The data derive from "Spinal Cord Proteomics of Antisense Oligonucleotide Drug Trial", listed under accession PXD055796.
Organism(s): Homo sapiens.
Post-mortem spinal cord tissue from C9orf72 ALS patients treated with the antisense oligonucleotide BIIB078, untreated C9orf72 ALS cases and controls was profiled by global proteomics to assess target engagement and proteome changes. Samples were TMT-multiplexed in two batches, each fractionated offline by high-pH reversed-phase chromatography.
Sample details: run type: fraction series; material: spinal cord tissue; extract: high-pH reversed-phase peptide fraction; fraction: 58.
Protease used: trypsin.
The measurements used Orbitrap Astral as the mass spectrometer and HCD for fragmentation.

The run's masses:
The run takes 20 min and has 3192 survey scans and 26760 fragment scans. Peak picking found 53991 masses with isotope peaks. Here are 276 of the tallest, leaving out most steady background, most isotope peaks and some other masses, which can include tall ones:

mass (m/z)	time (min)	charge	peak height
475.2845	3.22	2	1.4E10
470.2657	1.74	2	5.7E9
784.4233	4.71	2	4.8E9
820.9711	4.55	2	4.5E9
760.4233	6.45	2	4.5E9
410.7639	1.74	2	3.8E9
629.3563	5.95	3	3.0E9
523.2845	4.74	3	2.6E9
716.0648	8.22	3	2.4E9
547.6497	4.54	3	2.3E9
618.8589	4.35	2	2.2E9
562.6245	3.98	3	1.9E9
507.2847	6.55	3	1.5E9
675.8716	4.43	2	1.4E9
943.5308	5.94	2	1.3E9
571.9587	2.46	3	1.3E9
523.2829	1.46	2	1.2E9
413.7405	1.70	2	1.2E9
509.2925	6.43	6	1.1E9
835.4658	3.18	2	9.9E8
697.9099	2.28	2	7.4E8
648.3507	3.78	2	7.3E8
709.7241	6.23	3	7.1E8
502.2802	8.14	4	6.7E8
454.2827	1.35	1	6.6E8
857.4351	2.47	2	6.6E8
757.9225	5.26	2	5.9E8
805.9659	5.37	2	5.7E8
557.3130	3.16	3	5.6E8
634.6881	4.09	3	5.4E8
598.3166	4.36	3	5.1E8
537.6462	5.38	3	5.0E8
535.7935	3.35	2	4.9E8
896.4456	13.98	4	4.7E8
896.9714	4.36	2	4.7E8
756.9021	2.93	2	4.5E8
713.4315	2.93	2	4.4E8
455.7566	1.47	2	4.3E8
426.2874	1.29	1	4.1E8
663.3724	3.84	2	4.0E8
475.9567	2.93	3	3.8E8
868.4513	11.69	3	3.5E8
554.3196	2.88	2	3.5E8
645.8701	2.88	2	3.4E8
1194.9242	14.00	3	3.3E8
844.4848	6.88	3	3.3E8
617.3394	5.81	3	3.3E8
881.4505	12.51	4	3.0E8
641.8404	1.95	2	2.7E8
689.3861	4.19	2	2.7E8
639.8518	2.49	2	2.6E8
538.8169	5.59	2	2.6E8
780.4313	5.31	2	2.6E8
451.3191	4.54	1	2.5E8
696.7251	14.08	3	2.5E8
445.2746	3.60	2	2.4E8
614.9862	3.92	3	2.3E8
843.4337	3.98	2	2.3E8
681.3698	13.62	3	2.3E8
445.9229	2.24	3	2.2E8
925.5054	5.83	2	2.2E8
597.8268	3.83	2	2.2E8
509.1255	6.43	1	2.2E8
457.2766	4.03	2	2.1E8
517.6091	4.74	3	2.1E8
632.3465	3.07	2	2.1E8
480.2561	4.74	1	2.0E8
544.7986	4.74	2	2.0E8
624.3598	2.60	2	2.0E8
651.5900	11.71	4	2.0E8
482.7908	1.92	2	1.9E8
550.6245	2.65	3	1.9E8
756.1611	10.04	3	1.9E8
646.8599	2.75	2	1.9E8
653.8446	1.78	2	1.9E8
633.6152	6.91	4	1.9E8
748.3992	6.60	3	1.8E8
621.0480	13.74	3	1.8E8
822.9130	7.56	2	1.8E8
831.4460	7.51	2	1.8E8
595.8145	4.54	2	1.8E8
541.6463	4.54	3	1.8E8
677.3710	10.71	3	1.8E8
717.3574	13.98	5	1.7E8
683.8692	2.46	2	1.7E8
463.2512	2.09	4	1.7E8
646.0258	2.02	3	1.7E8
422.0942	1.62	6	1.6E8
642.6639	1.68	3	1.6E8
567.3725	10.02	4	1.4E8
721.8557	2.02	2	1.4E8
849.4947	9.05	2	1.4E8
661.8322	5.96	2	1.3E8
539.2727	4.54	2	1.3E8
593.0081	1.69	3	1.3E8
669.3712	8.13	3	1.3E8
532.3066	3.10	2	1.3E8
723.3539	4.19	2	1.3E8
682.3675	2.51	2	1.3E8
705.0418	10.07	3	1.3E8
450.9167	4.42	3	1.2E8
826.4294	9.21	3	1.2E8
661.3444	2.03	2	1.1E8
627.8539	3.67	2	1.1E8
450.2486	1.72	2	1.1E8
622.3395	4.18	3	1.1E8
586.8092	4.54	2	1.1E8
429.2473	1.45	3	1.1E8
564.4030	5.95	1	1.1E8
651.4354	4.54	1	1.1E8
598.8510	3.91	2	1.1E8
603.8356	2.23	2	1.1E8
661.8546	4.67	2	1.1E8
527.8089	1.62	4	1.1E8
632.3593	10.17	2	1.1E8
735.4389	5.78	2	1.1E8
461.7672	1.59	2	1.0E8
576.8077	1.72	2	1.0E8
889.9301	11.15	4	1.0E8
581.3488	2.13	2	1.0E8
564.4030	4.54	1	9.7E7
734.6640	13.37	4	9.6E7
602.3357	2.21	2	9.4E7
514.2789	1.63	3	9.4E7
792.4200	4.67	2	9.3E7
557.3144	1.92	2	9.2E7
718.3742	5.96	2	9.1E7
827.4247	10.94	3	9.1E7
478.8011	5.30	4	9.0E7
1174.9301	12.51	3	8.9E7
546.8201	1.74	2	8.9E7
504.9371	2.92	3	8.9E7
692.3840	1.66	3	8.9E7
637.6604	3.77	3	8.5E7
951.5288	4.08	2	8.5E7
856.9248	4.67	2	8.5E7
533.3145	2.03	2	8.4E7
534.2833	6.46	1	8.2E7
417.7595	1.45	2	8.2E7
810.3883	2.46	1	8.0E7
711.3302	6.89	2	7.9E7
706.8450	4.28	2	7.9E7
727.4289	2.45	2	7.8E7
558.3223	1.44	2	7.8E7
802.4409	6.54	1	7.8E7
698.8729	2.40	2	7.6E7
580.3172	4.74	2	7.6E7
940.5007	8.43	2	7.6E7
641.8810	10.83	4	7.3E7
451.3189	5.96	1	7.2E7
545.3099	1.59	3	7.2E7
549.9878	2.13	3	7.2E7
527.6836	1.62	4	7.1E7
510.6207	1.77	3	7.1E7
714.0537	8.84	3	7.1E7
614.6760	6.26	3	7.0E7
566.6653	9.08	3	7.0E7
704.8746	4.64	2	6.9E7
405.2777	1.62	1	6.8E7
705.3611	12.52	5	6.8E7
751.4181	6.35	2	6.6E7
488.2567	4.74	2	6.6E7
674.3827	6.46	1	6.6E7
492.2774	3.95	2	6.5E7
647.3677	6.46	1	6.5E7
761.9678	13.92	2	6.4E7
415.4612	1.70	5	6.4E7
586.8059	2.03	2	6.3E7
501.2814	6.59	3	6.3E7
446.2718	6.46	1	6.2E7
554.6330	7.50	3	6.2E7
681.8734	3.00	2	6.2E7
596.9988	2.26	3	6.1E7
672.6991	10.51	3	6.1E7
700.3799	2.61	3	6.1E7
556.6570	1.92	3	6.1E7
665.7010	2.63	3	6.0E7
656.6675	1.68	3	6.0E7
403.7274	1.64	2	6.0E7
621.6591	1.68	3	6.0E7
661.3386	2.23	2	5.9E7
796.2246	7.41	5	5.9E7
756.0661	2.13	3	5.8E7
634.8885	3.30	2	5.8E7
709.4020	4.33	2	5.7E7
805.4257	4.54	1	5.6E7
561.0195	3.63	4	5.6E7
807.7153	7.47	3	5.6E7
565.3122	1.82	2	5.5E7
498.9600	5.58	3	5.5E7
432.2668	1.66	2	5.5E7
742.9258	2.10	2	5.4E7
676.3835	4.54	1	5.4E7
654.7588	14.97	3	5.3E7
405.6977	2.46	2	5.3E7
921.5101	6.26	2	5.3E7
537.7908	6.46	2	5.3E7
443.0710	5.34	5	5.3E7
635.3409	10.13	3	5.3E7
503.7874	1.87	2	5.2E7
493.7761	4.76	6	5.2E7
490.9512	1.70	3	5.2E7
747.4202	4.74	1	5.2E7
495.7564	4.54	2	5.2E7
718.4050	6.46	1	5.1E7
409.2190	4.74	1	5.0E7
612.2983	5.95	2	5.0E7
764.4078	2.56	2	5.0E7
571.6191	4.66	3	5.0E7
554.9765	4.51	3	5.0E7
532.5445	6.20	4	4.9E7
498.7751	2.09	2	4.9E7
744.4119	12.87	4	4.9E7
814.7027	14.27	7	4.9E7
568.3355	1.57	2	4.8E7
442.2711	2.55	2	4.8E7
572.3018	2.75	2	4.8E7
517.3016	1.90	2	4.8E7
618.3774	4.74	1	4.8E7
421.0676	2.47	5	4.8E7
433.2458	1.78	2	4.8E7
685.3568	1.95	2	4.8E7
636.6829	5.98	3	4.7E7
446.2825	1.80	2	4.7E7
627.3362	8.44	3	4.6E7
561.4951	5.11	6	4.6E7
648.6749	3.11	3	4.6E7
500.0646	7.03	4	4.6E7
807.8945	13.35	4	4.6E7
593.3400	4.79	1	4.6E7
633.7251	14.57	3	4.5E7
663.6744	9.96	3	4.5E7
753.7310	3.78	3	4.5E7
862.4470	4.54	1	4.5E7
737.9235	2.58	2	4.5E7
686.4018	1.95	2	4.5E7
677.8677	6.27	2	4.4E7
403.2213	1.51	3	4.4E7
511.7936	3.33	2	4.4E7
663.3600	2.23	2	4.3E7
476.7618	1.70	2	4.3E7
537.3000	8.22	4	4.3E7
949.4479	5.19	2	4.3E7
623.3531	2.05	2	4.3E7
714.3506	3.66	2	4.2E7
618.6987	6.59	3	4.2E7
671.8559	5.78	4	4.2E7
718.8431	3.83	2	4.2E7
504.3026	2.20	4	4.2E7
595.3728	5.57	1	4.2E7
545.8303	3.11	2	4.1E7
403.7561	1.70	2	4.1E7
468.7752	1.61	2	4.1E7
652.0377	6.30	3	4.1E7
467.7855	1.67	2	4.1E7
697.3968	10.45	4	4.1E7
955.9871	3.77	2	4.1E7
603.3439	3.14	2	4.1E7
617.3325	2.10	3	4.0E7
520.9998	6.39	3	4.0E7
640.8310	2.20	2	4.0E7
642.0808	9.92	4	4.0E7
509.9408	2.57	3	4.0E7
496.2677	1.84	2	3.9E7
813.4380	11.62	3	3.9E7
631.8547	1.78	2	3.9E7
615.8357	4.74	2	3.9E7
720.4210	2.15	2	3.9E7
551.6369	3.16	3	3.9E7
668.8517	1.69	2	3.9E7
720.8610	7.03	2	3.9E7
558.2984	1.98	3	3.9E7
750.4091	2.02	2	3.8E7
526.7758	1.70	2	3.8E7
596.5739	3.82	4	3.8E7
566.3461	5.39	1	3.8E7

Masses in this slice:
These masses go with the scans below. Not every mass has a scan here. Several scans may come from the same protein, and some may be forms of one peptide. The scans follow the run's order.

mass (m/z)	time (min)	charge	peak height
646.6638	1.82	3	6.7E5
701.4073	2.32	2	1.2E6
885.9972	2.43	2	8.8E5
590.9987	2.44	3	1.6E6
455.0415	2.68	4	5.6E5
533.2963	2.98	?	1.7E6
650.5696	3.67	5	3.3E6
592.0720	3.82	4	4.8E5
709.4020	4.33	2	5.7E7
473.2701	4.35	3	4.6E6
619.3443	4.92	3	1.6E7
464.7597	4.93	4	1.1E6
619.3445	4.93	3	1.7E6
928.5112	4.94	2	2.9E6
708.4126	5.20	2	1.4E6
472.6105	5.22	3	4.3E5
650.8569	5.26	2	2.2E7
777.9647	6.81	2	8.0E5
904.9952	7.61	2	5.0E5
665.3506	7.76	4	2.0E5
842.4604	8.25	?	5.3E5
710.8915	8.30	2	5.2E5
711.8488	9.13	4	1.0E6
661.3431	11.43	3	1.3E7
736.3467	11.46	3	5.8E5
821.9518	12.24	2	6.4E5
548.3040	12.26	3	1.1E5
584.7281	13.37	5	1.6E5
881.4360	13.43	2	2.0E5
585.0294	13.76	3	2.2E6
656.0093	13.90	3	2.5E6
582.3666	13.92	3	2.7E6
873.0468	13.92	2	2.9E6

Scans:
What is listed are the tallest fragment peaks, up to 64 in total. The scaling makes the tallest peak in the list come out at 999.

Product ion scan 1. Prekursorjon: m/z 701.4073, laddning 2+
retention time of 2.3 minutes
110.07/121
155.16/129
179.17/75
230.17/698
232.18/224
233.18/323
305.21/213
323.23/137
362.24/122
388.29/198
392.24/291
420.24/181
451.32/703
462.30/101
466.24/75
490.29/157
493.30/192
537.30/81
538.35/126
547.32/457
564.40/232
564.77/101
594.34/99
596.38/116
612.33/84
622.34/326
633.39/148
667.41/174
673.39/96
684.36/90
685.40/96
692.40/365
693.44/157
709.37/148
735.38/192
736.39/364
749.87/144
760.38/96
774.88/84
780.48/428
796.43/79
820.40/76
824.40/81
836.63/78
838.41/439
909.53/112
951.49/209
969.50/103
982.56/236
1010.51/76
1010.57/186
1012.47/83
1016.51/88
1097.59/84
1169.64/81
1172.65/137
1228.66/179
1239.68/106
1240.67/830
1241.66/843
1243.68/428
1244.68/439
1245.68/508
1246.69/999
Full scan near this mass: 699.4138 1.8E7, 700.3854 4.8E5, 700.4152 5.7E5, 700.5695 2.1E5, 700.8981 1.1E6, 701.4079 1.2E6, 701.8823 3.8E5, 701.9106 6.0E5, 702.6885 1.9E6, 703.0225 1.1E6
Plausible peptides: {"[+304.2071]-STESELK[+304.2071]": "confident"}
Interpreted peaks: y1 +K[+304.2071] at 451.32; y2 +L at 564.40; y3 +E at 693.44; y4 +S at 780.48; y5 +E at 909.53; y6 +T at 1010.57; b1 +[+304.2071]-S at 392.24; b2 +T at 493.30; b3 +E at 622.34; b4 +S at 709.37; b5 +E at 838.41; b6 +L at 951.49; b5-H2O at 820.40; a3 at 594.34; precursor-H2O++ at 692.40; cleaved tag at 305.21

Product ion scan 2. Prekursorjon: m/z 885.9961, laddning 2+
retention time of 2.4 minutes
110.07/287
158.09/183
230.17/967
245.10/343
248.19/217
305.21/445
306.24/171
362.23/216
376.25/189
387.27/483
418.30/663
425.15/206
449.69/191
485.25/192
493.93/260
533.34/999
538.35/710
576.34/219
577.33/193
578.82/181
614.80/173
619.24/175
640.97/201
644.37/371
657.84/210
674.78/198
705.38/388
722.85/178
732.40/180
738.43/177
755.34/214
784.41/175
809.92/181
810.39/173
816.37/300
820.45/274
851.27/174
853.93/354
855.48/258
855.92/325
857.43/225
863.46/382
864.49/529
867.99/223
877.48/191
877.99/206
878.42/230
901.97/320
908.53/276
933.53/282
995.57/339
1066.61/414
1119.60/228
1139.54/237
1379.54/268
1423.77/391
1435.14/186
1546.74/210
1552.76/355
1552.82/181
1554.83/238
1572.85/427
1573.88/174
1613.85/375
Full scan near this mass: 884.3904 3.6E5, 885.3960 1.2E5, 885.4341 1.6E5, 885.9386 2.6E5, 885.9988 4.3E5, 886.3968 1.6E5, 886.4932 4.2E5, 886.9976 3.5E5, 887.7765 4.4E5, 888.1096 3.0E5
Plausible peptides: {"[+304.2071]-NR[+0.9840]EASLGEASK[+304.2071]": "probable"}
Interpreted peaks: y2 +SK[+304.2071] at 538.35; y4 +EA at 738.43; y6 +LG at 908.53; y7 +S at 995.57; y8 +A at 1066.61; b2 +[+304.2071]-NR[+0.9840] at 576.34; b3 +E at 705.38; b5 +AS at 863.46; precursor-NH3++ at 877.48; cleaved tag at 305.21

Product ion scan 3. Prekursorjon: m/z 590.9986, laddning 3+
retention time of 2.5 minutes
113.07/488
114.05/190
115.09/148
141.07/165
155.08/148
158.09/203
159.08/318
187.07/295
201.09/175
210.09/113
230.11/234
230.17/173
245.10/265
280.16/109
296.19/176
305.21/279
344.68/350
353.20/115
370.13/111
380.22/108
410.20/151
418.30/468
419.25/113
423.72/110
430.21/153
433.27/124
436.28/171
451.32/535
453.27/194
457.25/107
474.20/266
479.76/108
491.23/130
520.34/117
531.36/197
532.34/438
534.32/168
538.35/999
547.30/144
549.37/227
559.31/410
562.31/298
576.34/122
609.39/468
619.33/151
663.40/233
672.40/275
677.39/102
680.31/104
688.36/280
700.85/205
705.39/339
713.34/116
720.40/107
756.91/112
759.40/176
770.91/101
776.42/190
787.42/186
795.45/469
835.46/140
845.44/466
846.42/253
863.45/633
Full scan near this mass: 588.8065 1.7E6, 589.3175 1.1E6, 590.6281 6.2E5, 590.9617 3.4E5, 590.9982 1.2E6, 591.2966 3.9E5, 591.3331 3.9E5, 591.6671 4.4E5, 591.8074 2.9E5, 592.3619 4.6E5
The same neutral mass as scan 2, at another charge and at about the same time. Recurring here: scan 2's b2, b3, b5 and y2.
Plausible peptides: {"[+304.2071]-NR[+0.9840]EASLGEASK[+304.2071]": "probable"}
Interpreted peaks: y1 +K[+304.2071] at 451.32; y2 +S at 538.35; y3 +A at 609.39; y5 +GE at 795.45; b1 +[+304.2071]-N at 419.25; b2 +R[+0.9840] at 576.34; b3 +E at 705.39; b3++ at 353.20; b4 +A at 776.42; b5 +S at 863.45; y2-H2O at 520.34; y3-H2O++ at 296.19; b2-NH3 at 559.31; b2-NH3++ at 280.16; b3-NH3 at 688.36; b3-NH3++ at 344.68; b4-NH3 at 759.40; b5-H2O at 845.44; b5-NH3 at 846.42; b5-NH3++ at 423.72; b6-H2O++ at 479.76; a3 at 677.39; a5 at 835.46; AS-H2O internal at 141.07; AS internal at 159.08; GE internal at 187.07; EA internal at 201.09; cleaved tag at 305.21

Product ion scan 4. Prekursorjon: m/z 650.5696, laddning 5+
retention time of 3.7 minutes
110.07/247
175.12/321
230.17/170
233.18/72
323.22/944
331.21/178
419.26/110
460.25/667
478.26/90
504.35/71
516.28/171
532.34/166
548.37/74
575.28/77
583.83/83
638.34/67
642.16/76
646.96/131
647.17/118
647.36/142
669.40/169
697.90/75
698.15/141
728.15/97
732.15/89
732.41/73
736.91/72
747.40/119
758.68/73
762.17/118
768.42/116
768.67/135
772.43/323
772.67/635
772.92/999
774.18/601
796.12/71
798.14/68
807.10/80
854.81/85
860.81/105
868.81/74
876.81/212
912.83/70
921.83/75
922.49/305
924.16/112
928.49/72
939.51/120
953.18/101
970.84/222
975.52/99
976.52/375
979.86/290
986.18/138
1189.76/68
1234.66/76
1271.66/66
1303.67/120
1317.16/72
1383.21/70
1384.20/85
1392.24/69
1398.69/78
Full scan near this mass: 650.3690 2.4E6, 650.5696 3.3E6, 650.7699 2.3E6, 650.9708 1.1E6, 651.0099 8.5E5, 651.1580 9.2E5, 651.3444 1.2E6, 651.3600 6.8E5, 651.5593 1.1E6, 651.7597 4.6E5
Plausible peptides: no peptide assigned

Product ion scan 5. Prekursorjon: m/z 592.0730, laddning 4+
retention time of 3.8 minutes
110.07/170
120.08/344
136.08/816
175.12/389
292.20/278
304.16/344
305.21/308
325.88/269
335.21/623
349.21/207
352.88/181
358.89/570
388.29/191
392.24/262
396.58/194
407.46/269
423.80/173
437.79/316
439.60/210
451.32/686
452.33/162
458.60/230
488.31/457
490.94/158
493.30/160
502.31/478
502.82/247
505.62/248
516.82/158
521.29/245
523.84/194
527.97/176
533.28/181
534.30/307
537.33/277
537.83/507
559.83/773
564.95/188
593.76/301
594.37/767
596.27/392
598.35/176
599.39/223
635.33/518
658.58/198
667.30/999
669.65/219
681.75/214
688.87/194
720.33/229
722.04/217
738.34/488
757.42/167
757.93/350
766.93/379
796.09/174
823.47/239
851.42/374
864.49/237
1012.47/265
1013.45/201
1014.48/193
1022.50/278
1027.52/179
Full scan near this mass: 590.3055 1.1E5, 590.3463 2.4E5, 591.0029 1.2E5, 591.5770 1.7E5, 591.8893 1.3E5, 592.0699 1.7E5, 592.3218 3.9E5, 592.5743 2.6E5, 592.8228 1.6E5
Plausible peptides: {"[+304.2071]-K[+304.2071]HEAIET[-18.0106]DIAAYEER": "possible", "[+304.2071]-K[+304.2071]HEAIETD[-18.0106]IAAYEER": "unlikely", "[+304.2071]-K[+304.2071]HEAIE[-18.0106]TDIAAYEER": "unlikely"}
Too few site-determining ions to place the modification firmly.
Interpreted peaks, assuming the first: y1 +R at 175.12; y2 +E at 304.16; y4 +YE at 596.27; y5 +A at 667.30; y6 +A at 738.34; y7 +I at 851.42; b2++ +[+304.2071]-K[+304.2071]H at 437.79; b2+++ at 292.20; b3++ +E at 502.31; b3+++ at 335.21; b4++ +A at 537.83; b4+++ at 358.89; b5++ +I at 594.37; b5+++ at 396.58; b6+++ +E at 439.60; b8++ +T[-18.0106]D at 757.93; b8+++ at 505.62; y6-H2O at 720.33; b3-H2O++ at 493.30; immonium H at 110.07; immonium Y at 136.08; cleaved tag at 305.21

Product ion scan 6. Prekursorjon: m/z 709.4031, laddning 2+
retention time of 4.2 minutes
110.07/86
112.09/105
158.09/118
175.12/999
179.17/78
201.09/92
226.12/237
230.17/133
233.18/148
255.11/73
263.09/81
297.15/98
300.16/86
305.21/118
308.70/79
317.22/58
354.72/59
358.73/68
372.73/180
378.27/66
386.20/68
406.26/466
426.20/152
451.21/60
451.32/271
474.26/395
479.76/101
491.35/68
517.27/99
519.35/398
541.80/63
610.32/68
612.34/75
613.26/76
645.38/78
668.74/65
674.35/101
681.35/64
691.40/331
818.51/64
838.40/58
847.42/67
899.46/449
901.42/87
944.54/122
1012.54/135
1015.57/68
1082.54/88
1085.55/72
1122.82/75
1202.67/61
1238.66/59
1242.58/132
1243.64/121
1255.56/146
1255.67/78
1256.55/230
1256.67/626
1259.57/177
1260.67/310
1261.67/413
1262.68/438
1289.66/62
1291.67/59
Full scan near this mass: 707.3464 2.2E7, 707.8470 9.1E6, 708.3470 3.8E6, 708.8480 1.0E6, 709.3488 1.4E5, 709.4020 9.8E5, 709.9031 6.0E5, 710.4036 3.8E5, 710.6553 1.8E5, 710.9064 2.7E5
Plausible peptides: {"[+304.2071]-TLPQAEALDR": "confident"}
Interpreted peaks: y1 +R at 175.12; y4 +ALD at 474.26; y6 +AE at 674.35; y8 +PQ at 899.46; y9 +L at 1012.54; b1 +[+304.2071]-T at 406.26; b2 +L at 519.35; b6 at 944.54; b7 +A at 1015.57; y1-NH3 at 158.09; y3-NH3 at 386.20; a1 at 378.27; a2 at 491.35; PQA internal at 297.15; ALD internal at 300.16; PQAE internal at 426.20; PQAEAL internal at 610.32; immonium R-NH3 at 112.09; cleaved tag at 305.21

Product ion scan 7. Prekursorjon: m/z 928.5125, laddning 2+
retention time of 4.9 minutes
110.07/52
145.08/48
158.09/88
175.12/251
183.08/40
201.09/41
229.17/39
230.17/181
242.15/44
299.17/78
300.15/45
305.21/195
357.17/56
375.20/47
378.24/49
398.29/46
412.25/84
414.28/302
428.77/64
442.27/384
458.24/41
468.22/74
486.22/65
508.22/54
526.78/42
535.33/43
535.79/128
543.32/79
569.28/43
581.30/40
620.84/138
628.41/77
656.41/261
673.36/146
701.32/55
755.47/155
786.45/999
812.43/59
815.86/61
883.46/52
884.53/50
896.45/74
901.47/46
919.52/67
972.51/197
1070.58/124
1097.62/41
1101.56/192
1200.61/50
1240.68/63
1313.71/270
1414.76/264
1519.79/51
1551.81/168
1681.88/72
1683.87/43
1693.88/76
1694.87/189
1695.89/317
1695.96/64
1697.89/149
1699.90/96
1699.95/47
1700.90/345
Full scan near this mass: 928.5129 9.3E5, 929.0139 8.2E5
Plausible peptides: {"[+304.2071]-HTLVEADIGIQAER": "confident"}
Interpreted peaks: y1 +R at 175.12; y3 +AE at 375.20; y6 +GIQ at 673.36; y7 +I at 786.45; y8 +D at 901.47; y9 +A at 972.51; y10 +E at 1101.56; y11 +V at 1200.61; y12 +L at 1313.71; y13 +T at 1414.76; b1 +[+304.2071]-H at 442.27; b2 +T at 543.32; b3 +L at 656.41; b4 +V at 755.47; b5 +E at 884.53; b7 +AD at 1070.58; b7++ at 535.79; b9 +IG at 1240.68; b9++ at 620.84; b13 at 1681.88; y1-NH3 at 158.09; y8-H2O at 883.46; b7-H2O++ at 526.78; a1 at 414.28; a3 at 628.41; precursor-H2O++ at 919.52; IQ internal at 242.15; GIQ internal at 299.17; VEA internal at 300.15; ADIG internal at 357.17; IGIQ internal at 412.25; immonium H at 110.07; cleaved tag at 305.21

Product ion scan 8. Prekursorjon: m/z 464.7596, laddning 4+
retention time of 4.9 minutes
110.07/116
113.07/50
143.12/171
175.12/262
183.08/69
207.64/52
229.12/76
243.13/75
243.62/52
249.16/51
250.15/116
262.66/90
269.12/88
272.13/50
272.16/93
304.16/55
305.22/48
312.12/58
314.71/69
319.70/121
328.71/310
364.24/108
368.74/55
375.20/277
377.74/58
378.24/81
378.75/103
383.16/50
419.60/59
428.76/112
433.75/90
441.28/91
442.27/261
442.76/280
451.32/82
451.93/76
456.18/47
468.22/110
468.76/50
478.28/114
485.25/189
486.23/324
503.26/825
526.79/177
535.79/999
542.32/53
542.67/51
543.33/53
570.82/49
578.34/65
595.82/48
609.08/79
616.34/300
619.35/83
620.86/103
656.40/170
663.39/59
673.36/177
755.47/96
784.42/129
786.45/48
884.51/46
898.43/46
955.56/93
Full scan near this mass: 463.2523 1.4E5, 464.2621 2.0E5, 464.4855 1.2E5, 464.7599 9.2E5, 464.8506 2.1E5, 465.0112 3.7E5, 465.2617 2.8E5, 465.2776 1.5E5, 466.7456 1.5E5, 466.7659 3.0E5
The same neutral mass as scan 7, in a different charge state and at about the same time. Shared peaks include that scan's b4, b5, b7++, b9++, y1, y3, y6 and y7.
Plausible peptides: {"[+304.2071]-HTLVEADIGIQAER": "confident"}
Interpreted peaks: y1 +R at 175.12; y2 +E at 304.16; y3 +A at 375.20; y4 +Q at 503.26; y5 +I at 616.34; y6 +G at 673.36; y7 +I at 786.45; b1 +[+304.2071]-H at 442.27; b2 +T at 543.33; b2++ at 272.16; b3 +L at 656.40; b3++ at 328.71; b4 +V at 755.47; b4++ at 378.24; b5 +E at 884.51; b5++ at 442.76; b6 +A at 955.56; b6++ at 478.28; b7++ +D at 535.79; b9++ +IG at 620.86; y4-H2O at 485.25; y4-NH3 at 486.23; y4-H2O++ at 243.13; y4-NH3++ at 243.62; b3-H2O++ at 319.70; b5-H2O++ at 433.75; b7-H2O++ at 526.79; VE internal at 229.12; immonium H at 110.07

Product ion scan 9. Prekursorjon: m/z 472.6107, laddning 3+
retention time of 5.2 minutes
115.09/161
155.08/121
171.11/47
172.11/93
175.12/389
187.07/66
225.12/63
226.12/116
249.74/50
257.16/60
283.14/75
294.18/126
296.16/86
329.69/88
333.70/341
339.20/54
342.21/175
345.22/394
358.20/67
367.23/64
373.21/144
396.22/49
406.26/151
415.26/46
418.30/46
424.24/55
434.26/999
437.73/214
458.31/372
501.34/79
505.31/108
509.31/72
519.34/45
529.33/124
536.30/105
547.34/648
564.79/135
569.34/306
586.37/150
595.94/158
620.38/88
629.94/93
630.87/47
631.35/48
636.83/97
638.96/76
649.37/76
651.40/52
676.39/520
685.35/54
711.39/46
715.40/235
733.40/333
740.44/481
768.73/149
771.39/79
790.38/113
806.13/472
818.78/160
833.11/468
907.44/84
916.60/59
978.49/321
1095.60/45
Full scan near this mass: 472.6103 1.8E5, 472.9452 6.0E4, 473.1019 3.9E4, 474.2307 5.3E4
Plausible peptides: {"[+304.2071]-ELEGPQIAVR": "confident"}
Interpreted peaks: y1 +R at 175.12; y3 +AV at 345.22; y4 +I at 458.31; y5 +Q at 586.37; y6++ +P at 342.21; y7 +G at 740.44; b1 +[+304.2071]-E at 434.26; b2 +L at 547.34; b3 +E at 676.39; b4 +G at 733.40; y2-NH3 at 257.16; y5-NH3 at 569.34; y6-NH3++ at 333.70; b2-H2O at 529.33; b4-H2O at 715.40; a1 at 406.26; a2 at 519.34; GP internal at 155.08; AV internal at 171.11; EG internal at 187.07; PQ internal at 226.12; GPQ internal at 283.14; PQI internal at 339.20; GPQI internal at 396.22; PQIAV internal at 509.31

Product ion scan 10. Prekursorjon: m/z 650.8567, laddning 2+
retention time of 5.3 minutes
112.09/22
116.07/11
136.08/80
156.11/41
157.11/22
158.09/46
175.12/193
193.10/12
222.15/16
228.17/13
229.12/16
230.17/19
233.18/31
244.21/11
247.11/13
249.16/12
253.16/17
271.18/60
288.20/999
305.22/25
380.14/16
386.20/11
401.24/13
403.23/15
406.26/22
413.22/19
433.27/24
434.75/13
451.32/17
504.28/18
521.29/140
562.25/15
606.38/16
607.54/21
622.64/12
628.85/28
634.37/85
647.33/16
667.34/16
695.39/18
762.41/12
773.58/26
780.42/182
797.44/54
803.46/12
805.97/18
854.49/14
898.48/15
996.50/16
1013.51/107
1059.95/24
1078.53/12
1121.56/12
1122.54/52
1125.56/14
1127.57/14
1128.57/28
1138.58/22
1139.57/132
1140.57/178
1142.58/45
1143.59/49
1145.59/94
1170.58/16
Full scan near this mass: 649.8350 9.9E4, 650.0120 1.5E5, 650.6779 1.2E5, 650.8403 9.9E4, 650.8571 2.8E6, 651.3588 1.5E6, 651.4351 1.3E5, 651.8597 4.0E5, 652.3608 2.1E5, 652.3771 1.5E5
Plausible peptides: {"[+304.2071]-TDLYTDLR": "confident"}
Interpreted peaks: y1 +R at 175.12; y2 +L at 288.20; y3 +D at 403.23; y4 +T at 504.28; y5 +Y at 667.34; y6 +L at 780.42; b1 +[+304.2071]-T at 406.26; b2 +D at 521.29; b3 +L at 634.37; b4 +Y at 797.44; b5 +T at 898.48; b6 +D at 1013.51; y1-H2O at 157.11; y1-NH3 at 158.09; y2-NH3 at 271.18; y3-NH3 at 386.20; y6-H2O at 762.41; a3 at 606.38; DL internal at 229.12; YTD internal at 380.14; immonium R-NH3 at 112.09; immonium Y at 136.08

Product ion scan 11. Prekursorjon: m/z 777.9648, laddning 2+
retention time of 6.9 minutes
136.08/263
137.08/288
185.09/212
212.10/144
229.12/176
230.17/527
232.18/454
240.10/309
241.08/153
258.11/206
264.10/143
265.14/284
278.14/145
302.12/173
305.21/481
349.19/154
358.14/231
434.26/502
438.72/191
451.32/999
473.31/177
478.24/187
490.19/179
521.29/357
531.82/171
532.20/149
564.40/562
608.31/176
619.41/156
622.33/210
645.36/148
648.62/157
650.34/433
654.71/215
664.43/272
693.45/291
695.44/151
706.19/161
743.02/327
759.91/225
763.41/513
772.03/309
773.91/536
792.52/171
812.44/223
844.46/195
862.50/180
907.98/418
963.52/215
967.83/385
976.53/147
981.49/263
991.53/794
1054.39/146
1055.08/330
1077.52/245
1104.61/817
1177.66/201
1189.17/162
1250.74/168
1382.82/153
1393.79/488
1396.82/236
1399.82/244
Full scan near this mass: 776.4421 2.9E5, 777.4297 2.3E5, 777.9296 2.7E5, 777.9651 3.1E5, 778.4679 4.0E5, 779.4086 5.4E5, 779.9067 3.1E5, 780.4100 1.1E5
Plausible peptides: {"[+304.2071]-ESEIVELK[+304.2071]": "confident"}
Interpreted peaks: y1 +K[+304.2071] at 451.32; y2 +L at 564.40; y3 +E at 693.45; y4 +V at 792.52; b1 +[+304.2071]-E at 434.26; b2 +S at 521.29; b3 +E at 650.34; b4 +I at 763.41; b5 +V at 862.50; b6 +E at 991.53; b7 +L at 1104.61; b5-H2O at 844.46; a3 at 622.33; cleaved tag at 305.21

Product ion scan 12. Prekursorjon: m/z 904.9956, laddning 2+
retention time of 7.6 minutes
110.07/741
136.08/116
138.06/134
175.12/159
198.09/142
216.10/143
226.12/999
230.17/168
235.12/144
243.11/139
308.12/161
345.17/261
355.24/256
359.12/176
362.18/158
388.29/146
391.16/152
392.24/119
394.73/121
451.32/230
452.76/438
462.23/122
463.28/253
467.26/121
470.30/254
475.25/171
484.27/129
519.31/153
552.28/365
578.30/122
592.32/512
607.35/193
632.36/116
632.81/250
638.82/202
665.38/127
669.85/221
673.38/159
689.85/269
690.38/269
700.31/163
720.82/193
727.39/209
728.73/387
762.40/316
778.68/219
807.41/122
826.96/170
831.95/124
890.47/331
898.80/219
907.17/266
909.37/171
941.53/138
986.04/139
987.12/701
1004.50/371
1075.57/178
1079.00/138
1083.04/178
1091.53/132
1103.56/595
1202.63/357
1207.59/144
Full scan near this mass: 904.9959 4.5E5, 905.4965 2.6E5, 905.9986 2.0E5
Plausible peptides: {"[+304.2071]-VDQDQNVVHPQLL": "confident"}
Interpreted peaks: y4 at 470.30; y5 +H at 607.35; b2 +[+304.2071]-VD at 519.31; b4 +QD at 762.40; b6 +QN at 1004.50; b7 +V at 1103.56; b8 +V at 1202.63; y3-H2O at 355.24; a7 at 1075.57; DQD internal at 359.12; immonium H at 110.07

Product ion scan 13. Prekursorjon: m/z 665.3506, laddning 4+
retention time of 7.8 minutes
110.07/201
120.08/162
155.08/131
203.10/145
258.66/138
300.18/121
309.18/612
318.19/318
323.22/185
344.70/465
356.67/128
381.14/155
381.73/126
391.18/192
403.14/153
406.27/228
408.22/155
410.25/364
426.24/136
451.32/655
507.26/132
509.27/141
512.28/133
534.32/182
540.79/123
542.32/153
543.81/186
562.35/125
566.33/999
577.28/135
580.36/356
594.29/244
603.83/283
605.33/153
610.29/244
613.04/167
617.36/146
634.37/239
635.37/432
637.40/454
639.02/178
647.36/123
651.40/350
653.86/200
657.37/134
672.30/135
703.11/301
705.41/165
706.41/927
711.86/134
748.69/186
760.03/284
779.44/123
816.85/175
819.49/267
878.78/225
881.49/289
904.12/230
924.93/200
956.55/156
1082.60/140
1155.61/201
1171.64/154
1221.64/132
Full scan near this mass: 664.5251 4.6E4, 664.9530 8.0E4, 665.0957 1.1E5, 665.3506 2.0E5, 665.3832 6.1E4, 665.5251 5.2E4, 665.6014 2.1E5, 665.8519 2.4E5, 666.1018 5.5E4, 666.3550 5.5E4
Plausible peptides: {"[+304.2071]-TQTAIASEDMPNTLTEAEK[+304.2071]": "confident"}
Interpreted peaks: y1 +K[+304.2071] at 451.32; y2 +E at 580.36; y3 +A at 651.40; y5 +TE at 881.49; y9++ at 653.86; b1 +[+304.2071]-T at 406.27; b2 +Q at 534.32; b3 +T at 635.37; b4 +A at 706.41; b5 +I at 819.49; b9 at 1221.64; y2-H2O at 562.35; y3-NH3 at 634.37; b3-H2O at 617.36; ASED internal at 403.14; PNTL internal at 426.24

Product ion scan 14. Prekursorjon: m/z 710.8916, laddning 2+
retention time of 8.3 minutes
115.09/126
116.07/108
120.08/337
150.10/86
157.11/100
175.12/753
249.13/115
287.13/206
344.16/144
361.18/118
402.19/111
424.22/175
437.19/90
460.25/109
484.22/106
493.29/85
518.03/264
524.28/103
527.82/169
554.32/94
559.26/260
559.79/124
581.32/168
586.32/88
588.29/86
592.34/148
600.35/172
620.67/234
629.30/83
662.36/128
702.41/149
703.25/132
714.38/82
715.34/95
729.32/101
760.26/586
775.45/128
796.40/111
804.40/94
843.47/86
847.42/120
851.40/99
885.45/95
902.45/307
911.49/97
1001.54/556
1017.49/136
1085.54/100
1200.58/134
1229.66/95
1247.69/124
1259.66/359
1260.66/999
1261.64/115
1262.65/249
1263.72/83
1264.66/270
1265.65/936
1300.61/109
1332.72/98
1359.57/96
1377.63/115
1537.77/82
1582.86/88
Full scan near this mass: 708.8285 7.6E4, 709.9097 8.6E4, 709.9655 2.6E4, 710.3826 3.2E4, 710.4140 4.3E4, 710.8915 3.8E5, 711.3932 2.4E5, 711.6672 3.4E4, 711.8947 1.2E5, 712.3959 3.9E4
Plausible peptides: {"[+304.2071]-DEILWVGER": "confident"}
Interpreted peaks: y1 +R at 175.12; y3 +GE at 361.18; y4 +V at 460.25; y8 at 1001.54; b3 +[+304.2071]-DEI at 662.36; b4 +L at 775.45; y1-H2O at 157.11; y2-NH3 at 287.13; y3-NH3 at 344.16; y5-NH3 at 629.30

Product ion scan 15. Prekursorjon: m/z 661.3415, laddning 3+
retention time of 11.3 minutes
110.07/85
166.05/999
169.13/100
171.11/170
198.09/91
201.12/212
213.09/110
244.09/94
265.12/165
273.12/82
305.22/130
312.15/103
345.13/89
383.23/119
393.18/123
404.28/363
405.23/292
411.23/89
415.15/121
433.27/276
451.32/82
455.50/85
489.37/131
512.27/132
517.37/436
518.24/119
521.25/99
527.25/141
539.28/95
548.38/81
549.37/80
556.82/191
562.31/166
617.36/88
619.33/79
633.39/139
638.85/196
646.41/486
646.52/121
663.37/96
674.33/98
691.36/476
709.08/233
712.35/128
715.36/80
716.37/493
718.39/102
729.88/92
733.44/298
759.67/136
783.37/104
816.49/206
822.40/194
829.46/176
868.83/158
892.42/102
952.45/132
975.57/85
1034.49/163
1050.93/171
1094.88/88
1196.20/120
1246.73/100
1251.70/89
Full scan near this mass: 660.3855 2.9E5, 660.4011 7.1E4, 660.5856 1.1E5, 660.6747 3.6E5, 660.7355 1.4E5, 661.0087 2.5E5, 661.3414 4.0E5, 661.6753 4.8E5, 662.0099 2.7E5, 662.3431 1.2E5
Plausible peptides: {"[+304.2071]-VIESTQDLGNDLAGVM[+15.9949]": "likely"}
Interpreted peaks: y1 +M[+15.9949] at 166.05; y2 +V at 265.12; y4 +AG at 393.18; b1 +[+304.2071]-V at 404.28; b2 +I at 517.37; b3 +E at 646.41; b4 +S at 733.44; y2-CH4SO at 201.12; a2 at 489.37; cleaved tag at 305.22

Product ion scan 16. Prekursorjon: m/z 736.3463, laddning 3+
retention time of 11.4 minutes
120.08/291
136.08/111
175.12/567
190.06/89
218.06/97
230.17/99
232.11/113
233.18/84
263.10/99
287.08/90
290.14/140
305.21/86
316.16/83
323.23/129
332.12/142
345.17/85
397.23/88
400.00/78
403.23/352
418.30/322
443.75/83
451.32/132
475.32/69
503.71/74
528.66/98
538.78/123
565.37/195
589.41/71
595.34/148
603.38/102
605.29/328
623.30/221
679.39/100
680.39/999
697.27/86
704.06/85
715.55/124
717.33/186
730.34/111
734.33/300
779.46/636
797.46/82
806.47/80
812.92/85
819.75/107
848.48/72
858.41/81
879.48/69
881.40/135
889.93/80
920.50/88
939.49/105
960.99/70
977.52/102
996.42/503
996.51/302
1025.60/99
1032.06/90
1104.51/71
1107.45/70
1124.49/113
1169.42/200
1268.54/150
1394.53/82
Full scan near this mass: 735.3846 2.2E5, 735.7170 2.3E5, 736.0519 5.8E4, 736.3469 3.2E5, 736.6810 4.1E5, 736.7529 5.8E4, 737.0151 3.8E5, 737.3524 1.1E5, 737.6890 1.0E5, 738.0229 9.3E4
Plausible peptides: {"[+304.2071]-LFDVC[+57.0215]GSQDFESDLDR": "confident"}
Interpreted peaks: y1 +R at 175.12; y2 +D at 290.14; y3 +L at 403.23; y5 +SD at 605.29; y6 +E at 734.33; y7 +F at 881.40; y8 +D at 996.42; y9 +Q at 1124.49; y11 +GS at 1268.54; b1 +[+304.2071]-L at 418.30; b2 +F at 565.37; b3 +D at 680.39; b4 +V at 779.46; b5 +C[+57.0215] at 939.49; b6 +G at 996.51; y9-NH3 at 1107.45; precursor-H2O+++ at 730.34; C[+57.0215]G-CO internal at 190.06; C[+57.0215]G internal at 218.06; FD internal at 263.10; immonium F at 120.08; cleaved tag at 305.21

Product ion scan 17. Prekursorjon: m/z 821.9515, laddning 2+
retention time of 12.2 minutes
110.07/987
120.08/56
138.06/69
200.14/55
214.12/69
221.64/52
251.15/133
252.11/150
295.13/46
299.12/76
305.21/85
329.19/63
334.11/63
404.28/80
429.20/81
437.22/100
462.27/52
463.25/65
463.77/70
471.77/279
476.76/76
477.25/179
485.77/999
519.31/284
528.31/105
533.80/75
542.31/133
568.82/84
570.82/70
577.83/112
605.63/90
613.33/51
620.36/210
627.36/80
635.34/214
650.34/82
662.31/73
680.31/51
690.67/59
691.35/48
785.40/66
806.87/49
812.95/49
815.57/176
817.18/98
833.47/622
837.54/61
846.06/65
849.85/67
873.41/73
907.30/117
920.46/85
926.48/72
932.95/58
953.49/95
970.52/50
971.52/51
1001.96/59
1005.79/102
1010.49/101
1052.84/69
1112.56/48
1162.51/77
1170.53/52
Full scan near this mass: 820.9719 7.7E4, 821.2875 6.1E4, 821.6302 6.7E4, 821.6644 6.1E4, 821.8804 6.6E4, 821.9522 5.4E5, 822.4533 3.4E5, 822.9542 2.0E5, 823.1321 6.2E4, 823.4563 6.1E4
Plausible peptides: {"[+304.2071]-VDTVNHLADELI": "confident"}
Interpreted peaks: b1 +[+304.2071]-V at 404.28; b2 +D at 519.31; b3 +T at 620.36; b5 +VN at 833.47; b6 +H at 970.52; b6++ at 485.77; b7++ +L at 542.31; b8++ +A at 577.83; b9++ +D at 635.34; b6-NH3 at 953.49; b6-H2O++ at 476.76; b6-NH3++ at 477.25; b7-NH3++ at 533.80; b8-H2O++ at 568.82; b10-NH3++ at 691.35; precursor-H2O++ at 812.95; VN internal at 214.12; HL internal at 251.15; LADE internal at 429.20; HLAD internal at 437.22; immonium H at 110.07; cleaved tag at 305.21; b6 13C at 971.52

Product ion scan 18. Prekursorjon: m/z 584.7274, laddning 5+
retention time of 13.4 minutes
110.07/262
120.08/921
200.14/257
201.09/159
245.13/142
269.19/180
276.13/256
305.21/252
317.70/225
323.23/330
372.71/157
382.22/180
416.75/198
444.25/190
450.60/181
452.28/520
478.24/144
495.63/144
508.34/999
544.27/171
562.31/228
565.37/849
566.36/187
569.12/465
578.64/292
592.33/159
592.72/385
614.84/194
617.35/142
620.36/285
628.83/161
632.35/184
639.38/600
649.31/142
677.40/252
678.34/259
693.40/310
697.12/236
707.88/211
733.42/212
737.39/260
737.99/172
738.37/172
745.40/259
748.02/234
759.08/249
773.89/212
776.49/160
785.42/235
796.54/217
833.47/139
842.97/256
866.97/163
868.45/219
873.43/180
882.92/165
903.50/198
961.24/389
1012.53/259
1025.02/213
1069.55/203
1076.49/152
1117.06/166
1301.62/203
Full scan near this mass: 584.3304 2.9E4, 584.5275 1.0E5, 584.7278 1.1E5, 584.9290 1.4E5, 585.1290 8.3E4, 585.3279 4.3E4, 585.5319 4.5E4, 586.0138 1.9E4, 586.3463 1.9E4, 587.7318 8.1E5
Plausible peptides: no confident match

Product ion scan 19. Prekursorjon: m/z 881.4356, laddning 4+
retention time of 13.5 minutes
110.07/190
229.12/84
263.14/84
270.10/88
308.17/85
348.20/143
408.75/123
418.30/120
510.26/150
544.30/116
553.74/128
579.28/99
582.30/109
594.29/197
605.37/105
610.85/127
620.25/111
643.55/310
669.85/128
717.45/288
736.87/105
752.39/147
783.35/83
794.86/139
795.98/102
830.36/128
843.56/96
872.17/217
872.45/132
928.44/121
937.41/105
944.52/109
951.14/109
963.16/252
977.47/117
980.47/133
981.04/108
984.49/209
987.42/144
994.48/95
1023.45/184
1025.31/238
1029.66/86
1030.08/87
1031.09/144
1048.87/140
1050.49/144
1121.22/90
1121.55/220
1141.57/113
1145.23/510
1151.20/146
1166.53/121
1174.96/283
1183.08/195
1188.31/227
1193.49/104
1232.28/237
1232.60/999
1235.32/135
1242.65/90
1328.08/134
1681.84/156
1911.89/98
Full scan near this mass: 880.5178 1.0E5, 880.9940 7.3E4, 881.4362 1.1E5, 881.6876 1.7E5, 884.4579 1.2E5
Plausible peptides: {"[+304.2071]-IGEIVAEMDVPLHC[+57.0215]RTEFSTQEEEQ[+0.9840]LR picked at isotope +1": "unlikely", "[+304.2071]-IGEIVAEMDVPLHC[+57.0215]RTEFSTQ[+0.9840]EEEQLR picked at isotope +1": "unlikely"}
Interpreted peaks, assuming the first: b1 +[+304.2071]-I at 418.30; b4 +GEI at 717.45; b17+++ at 752.39; y18-H2O++ at 1121.55; immonium H at 110.07

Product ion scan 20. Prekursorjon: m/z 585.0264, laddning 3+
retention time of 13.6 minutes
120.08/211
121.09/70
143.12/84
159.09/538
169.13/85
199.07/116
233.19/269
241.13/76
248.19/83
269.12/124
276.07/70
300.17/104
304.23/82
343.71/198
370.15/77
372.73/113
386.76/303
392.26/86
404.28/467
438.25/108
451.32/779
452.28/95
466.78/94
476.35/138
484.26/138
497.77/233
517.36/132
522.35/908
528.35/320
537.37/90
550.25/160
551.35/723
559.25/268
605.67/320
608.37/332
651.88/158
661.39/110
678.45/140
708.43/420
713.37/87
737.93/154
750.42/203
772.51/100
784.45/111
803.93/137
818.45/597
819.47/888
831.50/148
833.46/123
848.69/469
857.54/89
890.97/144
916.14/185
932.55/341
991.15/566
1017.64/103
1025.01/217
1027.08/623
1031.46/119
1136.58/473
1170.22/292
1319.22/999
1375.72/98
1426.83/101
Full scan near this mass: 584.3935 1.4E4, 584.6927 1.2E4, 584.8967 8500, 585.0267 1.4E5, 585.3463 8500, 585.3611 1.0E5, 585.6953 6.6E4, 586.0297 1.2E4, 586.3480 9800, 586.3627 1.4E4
Plausible peptides: {"[+304.2071]-VFGPNLLWAK[+304.2071]": "confident"}
Interpreted peaks: y1 +K[+304.2071] at 451.32; y2 +A at 522.35; y3 +W at 708.43; b1 +[+304.2071]-V at 404.28; b2 +F at 551.35; b3 +G at 608.37; b5 +PN at 819.47; b6 +L at 932.55; GPN internal at 269.12; immonium F at 120.08; immonium W at 159.09

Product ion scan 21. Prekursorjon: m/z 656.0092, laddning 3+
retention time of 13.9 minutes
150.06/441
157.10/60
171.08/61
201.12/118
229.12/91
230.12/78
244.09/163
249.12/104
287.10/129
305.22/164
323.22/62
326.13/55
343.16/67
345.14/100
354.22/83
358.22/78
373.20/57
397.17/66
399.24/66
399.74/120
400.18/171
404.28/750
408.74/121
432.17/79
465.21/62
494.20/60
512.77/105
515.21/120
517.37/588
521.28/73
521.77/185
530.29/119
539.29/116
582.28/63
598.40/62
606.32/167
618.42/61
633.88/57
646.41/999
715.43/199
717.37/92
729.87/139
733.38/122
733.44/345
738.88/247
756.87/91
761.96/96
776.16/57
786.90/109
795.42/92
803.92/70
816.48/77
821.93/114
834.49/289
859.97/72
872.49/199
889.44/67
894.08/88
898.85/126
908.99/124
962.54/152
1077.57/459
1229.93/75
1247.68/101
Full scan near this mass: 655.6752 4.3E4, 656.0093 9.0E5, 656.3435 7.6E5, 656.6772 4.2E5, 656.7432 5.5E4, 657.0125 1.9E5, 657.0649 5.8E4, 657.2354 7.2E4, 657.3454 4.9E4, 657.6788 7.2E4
Plausible peptides: {"[+304.2071]-VIESTQDLGNDLAGVM": "confident"}
Interpreted peaks: y1 +M at 150.06; y2 +V at 249.12; y9 at 889.44; b1 +[+304.2071]-V at 404.28; b2 +I at 517.37; b3 +E at 646.41; b4 +S at 733.44; b5 +T at 834.49; b6 +Q at 962.54; b7 +D at 1077.57; b9 +LG at 1247.68; b4-H2O at 715.43; b5-H2O at 816.48; a3 at 618.42; GV internal at 157.10; DL-CO internal at 201.12; DL internal at 229.12; TQ internal at 230.12; QD internal at 244.09; GND internal at 287.10; NDL internal at 343.16; TQD internal at 345.14; DLGN internal at 400.18; STQD internal at 432.17

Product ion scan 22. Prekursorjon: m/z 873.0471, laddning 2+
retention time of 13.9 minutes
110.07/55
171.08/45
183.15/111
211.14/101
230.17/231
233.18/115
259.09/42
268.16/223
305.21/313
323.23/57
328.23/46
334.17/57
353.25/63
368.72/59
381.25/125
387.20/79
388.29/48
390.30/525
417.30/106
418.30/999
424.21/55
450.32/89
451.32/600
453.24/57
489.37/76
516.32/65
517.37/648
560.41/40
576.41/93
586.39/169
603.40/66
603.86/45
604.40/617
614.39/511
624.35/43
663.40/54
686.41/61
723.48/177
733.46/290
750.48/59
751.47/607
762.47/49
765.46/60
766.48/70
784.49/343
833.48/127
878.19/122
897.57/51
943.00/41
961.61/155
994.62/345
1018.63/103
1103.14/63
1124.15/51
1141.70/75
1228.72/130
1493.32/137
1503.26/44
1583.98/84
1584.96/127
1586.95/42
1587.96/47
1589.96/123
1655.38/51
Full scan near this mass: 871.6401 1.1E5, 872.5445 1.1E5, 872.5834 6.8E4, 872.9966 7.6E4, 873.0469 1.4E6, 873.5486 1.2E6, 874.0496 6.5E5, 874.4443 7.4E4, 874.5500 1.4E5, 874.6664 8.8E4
Plausible peptides: {"[+304.2071]-LVSFPIGIYK[+304.2071]": "confident"}
Interpreted peaks: y1 +K[+304.2071] at 451.32; y2 +Y at 614.39; y4 +GI at 784.49; y5 +I at 897.57; y6 +P at 994.62; y7 +F at 1141.70; y8 +S at 1228.72; b1 +[+304.2071]-L at 418.30; b2 +V at 517.37; b3 +S at 604.40; b4 +F at 751.47; b6 +PI at 961.61; b7 +G at 1018.63; y4-H2O at 766.48; b3-H2O at 586.39; b4-H2O at 733.46; a1 at 390.30; a2 at 489.37; a3 at 576.41; PI-CO internal at 183.15; PI internal at 211.14; PIG internal at 268.16; VSF internal at 334.17; PIGI internal at 381.25; cleaved tag at 305.21

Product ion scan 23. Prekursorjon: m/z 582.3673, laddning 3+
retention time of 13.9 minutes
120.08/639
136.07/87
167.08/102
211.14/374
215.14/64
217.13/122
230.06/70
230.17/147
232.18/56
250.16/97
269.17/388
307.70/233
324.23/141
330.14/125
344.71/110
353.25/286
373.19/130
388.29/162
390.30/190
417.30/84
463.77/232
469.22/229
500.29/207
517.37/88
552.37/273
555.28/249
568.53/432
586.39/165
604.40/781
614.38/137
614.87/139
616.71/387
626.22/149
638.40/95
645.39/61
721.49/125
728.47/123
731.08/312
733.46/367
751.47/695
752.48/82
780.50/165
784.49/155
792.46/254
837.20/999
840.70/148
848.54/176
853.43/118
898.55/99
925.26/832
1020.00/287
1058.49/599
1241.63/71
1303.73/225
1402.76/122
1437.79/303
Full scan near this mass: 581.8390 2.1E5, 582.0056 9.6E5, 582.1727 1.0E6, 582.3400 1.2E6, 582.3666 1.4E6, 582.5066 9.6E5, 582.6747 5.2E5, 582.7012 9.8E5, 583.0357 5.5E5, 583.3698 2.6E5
Same neutral mass as scan 22, at another charge and at about the same time. The peaks in common include scan 22's b2, b3, b4, y2 and y4.
Plausible peptides: {"[+304.2071]-LVSFPIGIYK[+304.2071]": "confident"}
Interpreted peaks: y2 +YK[+304.2071] at 614.38; y2++ at 307.70; y4 +GI at 784.49; y8++ at 614.87; b2 +[+304.2071]-LV at 517.37; b3 +S at 604.40; b4 +F at 751.47; b5 +P at 848.54; b3-H2O at 586.39; b4-H2O at 733.46; a1 at 390.30; immonium F at 120.08; immonium Y at 136.07

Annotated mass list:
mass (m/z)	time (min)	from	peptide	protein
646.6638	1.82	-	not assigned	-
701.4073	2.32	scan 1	[+304.2071]-STESELK[+304.2071]	RAD50
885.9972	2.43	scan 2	[+304.2071]-NR[+0.9840]EASLGEASK[+304.2071]	SPTBN1
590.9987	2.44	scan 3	[+304.2071]-NR[+0.9840]EASLGEASK[+304.2071]	SPTBN1
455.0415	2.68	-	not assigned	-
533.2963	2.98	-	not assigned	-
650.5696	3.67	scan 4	not assigned	-
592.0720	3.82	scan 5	[+304.2071]-K[+304.2071]HEAIET[-18.0106]DIAAYEER (site uncertain)	SPTBN1
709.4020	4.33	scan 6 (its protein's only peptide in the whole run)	[+304.2071]-TLPQAEALDR	AK3 (rests on one peptide)
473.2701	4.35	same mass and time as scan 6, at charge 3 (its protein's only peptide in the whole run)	[+304.2071]-TLPQAEALDR	AK3 (rests on one peptide)
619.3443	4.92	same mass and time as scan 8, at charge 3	[+304.2071]-HTLVEADIGIQAER	SPTBN1
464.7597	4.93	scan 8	[+304.2071]-HTLVEADIGIQAER	SPTBN1
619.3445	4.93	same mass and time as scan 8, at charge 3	[+304.2071]-HTLVEADIGIQAER	SPTBN1
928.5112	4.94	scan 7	[+304.2071]-HTLVEADIGIQAER	SPTBN1
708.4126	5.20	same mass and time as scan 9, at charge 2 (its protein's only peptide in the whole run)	[+304.2071]-ELEGPQIAVR	GGA3 (rests on one peptide)
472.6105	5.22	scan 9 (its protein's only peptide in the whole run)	[+304.2071]-ELEGPQIAVR	GGA3 (rests on one peptide)
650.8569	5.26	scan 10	[+304.2071]-TDLYTDLR	SPTBN1
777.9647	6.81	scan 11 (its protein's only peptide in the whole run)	[+304.2071]-ESEIVELK[+304.2071]	SYBU (rests on one peptide)
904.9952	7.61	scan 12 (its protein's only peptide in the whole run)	[+304.2071]-VDQDQNVVHPQLL	SLC12A5 (rests on one peptide)
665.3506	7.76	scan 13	[+304.2071]-TQTAIASEDMPNTLTEAEK[+304.2071]	SPTBN1
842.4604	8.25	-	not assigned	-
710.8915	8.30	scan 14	[+304.2071]-DEILWVGER	SPTBN1
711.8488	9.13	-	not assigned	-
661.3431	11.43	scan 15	[+304.2071]-VIESTQDLGNDLAGVM[+15.9949] (uncertain)	SPTBN1, if the peptide is right
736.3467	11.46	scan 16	[+304.2071]-LFDVC[+57.0215]GSQDFESDLDR	RAD50
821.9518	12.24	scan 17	[+304.2071]-VDTVNHLADELI	SPTBN1
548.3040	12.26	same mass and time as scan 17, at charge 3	[+304.2071]-VDTVNHLADELI	SPTBN1
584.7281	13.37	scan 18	not assigned	-
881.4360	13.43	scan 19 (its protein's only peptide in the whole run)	[+304.2071]-IGEIVAEMDVPLHC[+57.0215]RTEFSTQEEEQ[+0.9840]LR picked at isotope +1 (only a guess)	PHYHD1, if the peptide is right (rests on one peptide)
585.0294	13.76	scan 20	[+304.2071]-VFGPNLLWAK[+304.2071]	ARHGAP1
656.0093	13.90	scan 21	[+304.2071]-VIESTQDLGNDLAGVM	SPTBN1
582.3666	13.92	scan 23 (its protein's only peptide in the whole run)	[+304.2071]-LVSFPIGIYK[+304.2071]	LRRC20 (rests on one peptide)
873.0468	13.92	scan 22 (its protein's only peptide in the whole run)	[+304.2071]-LVSFPIGIYK[+304.2071]	LRRC20 (rests on one peptide)

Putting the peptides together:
- Scans 1 and 16: 2 peptides of DNA repair protein RAD50 (RAD50, Q92878). These scans cover residues 629-644 and 714-720 of its 1312 residues.
- Scans 2, 3, 5, 7, 8, 10, 13, 14, 17 and 21: 8 peptides of Spectrin beta chain, non-erythrocytic 1 (SPTBN1, Q01082). These scans cover residues 76-83, 463-477, 570-583, 977-992, 1053-1063, 1081-1099, 1496-1504 and 1755-1766 of its 2364 residues. Scan 15 may belong here too.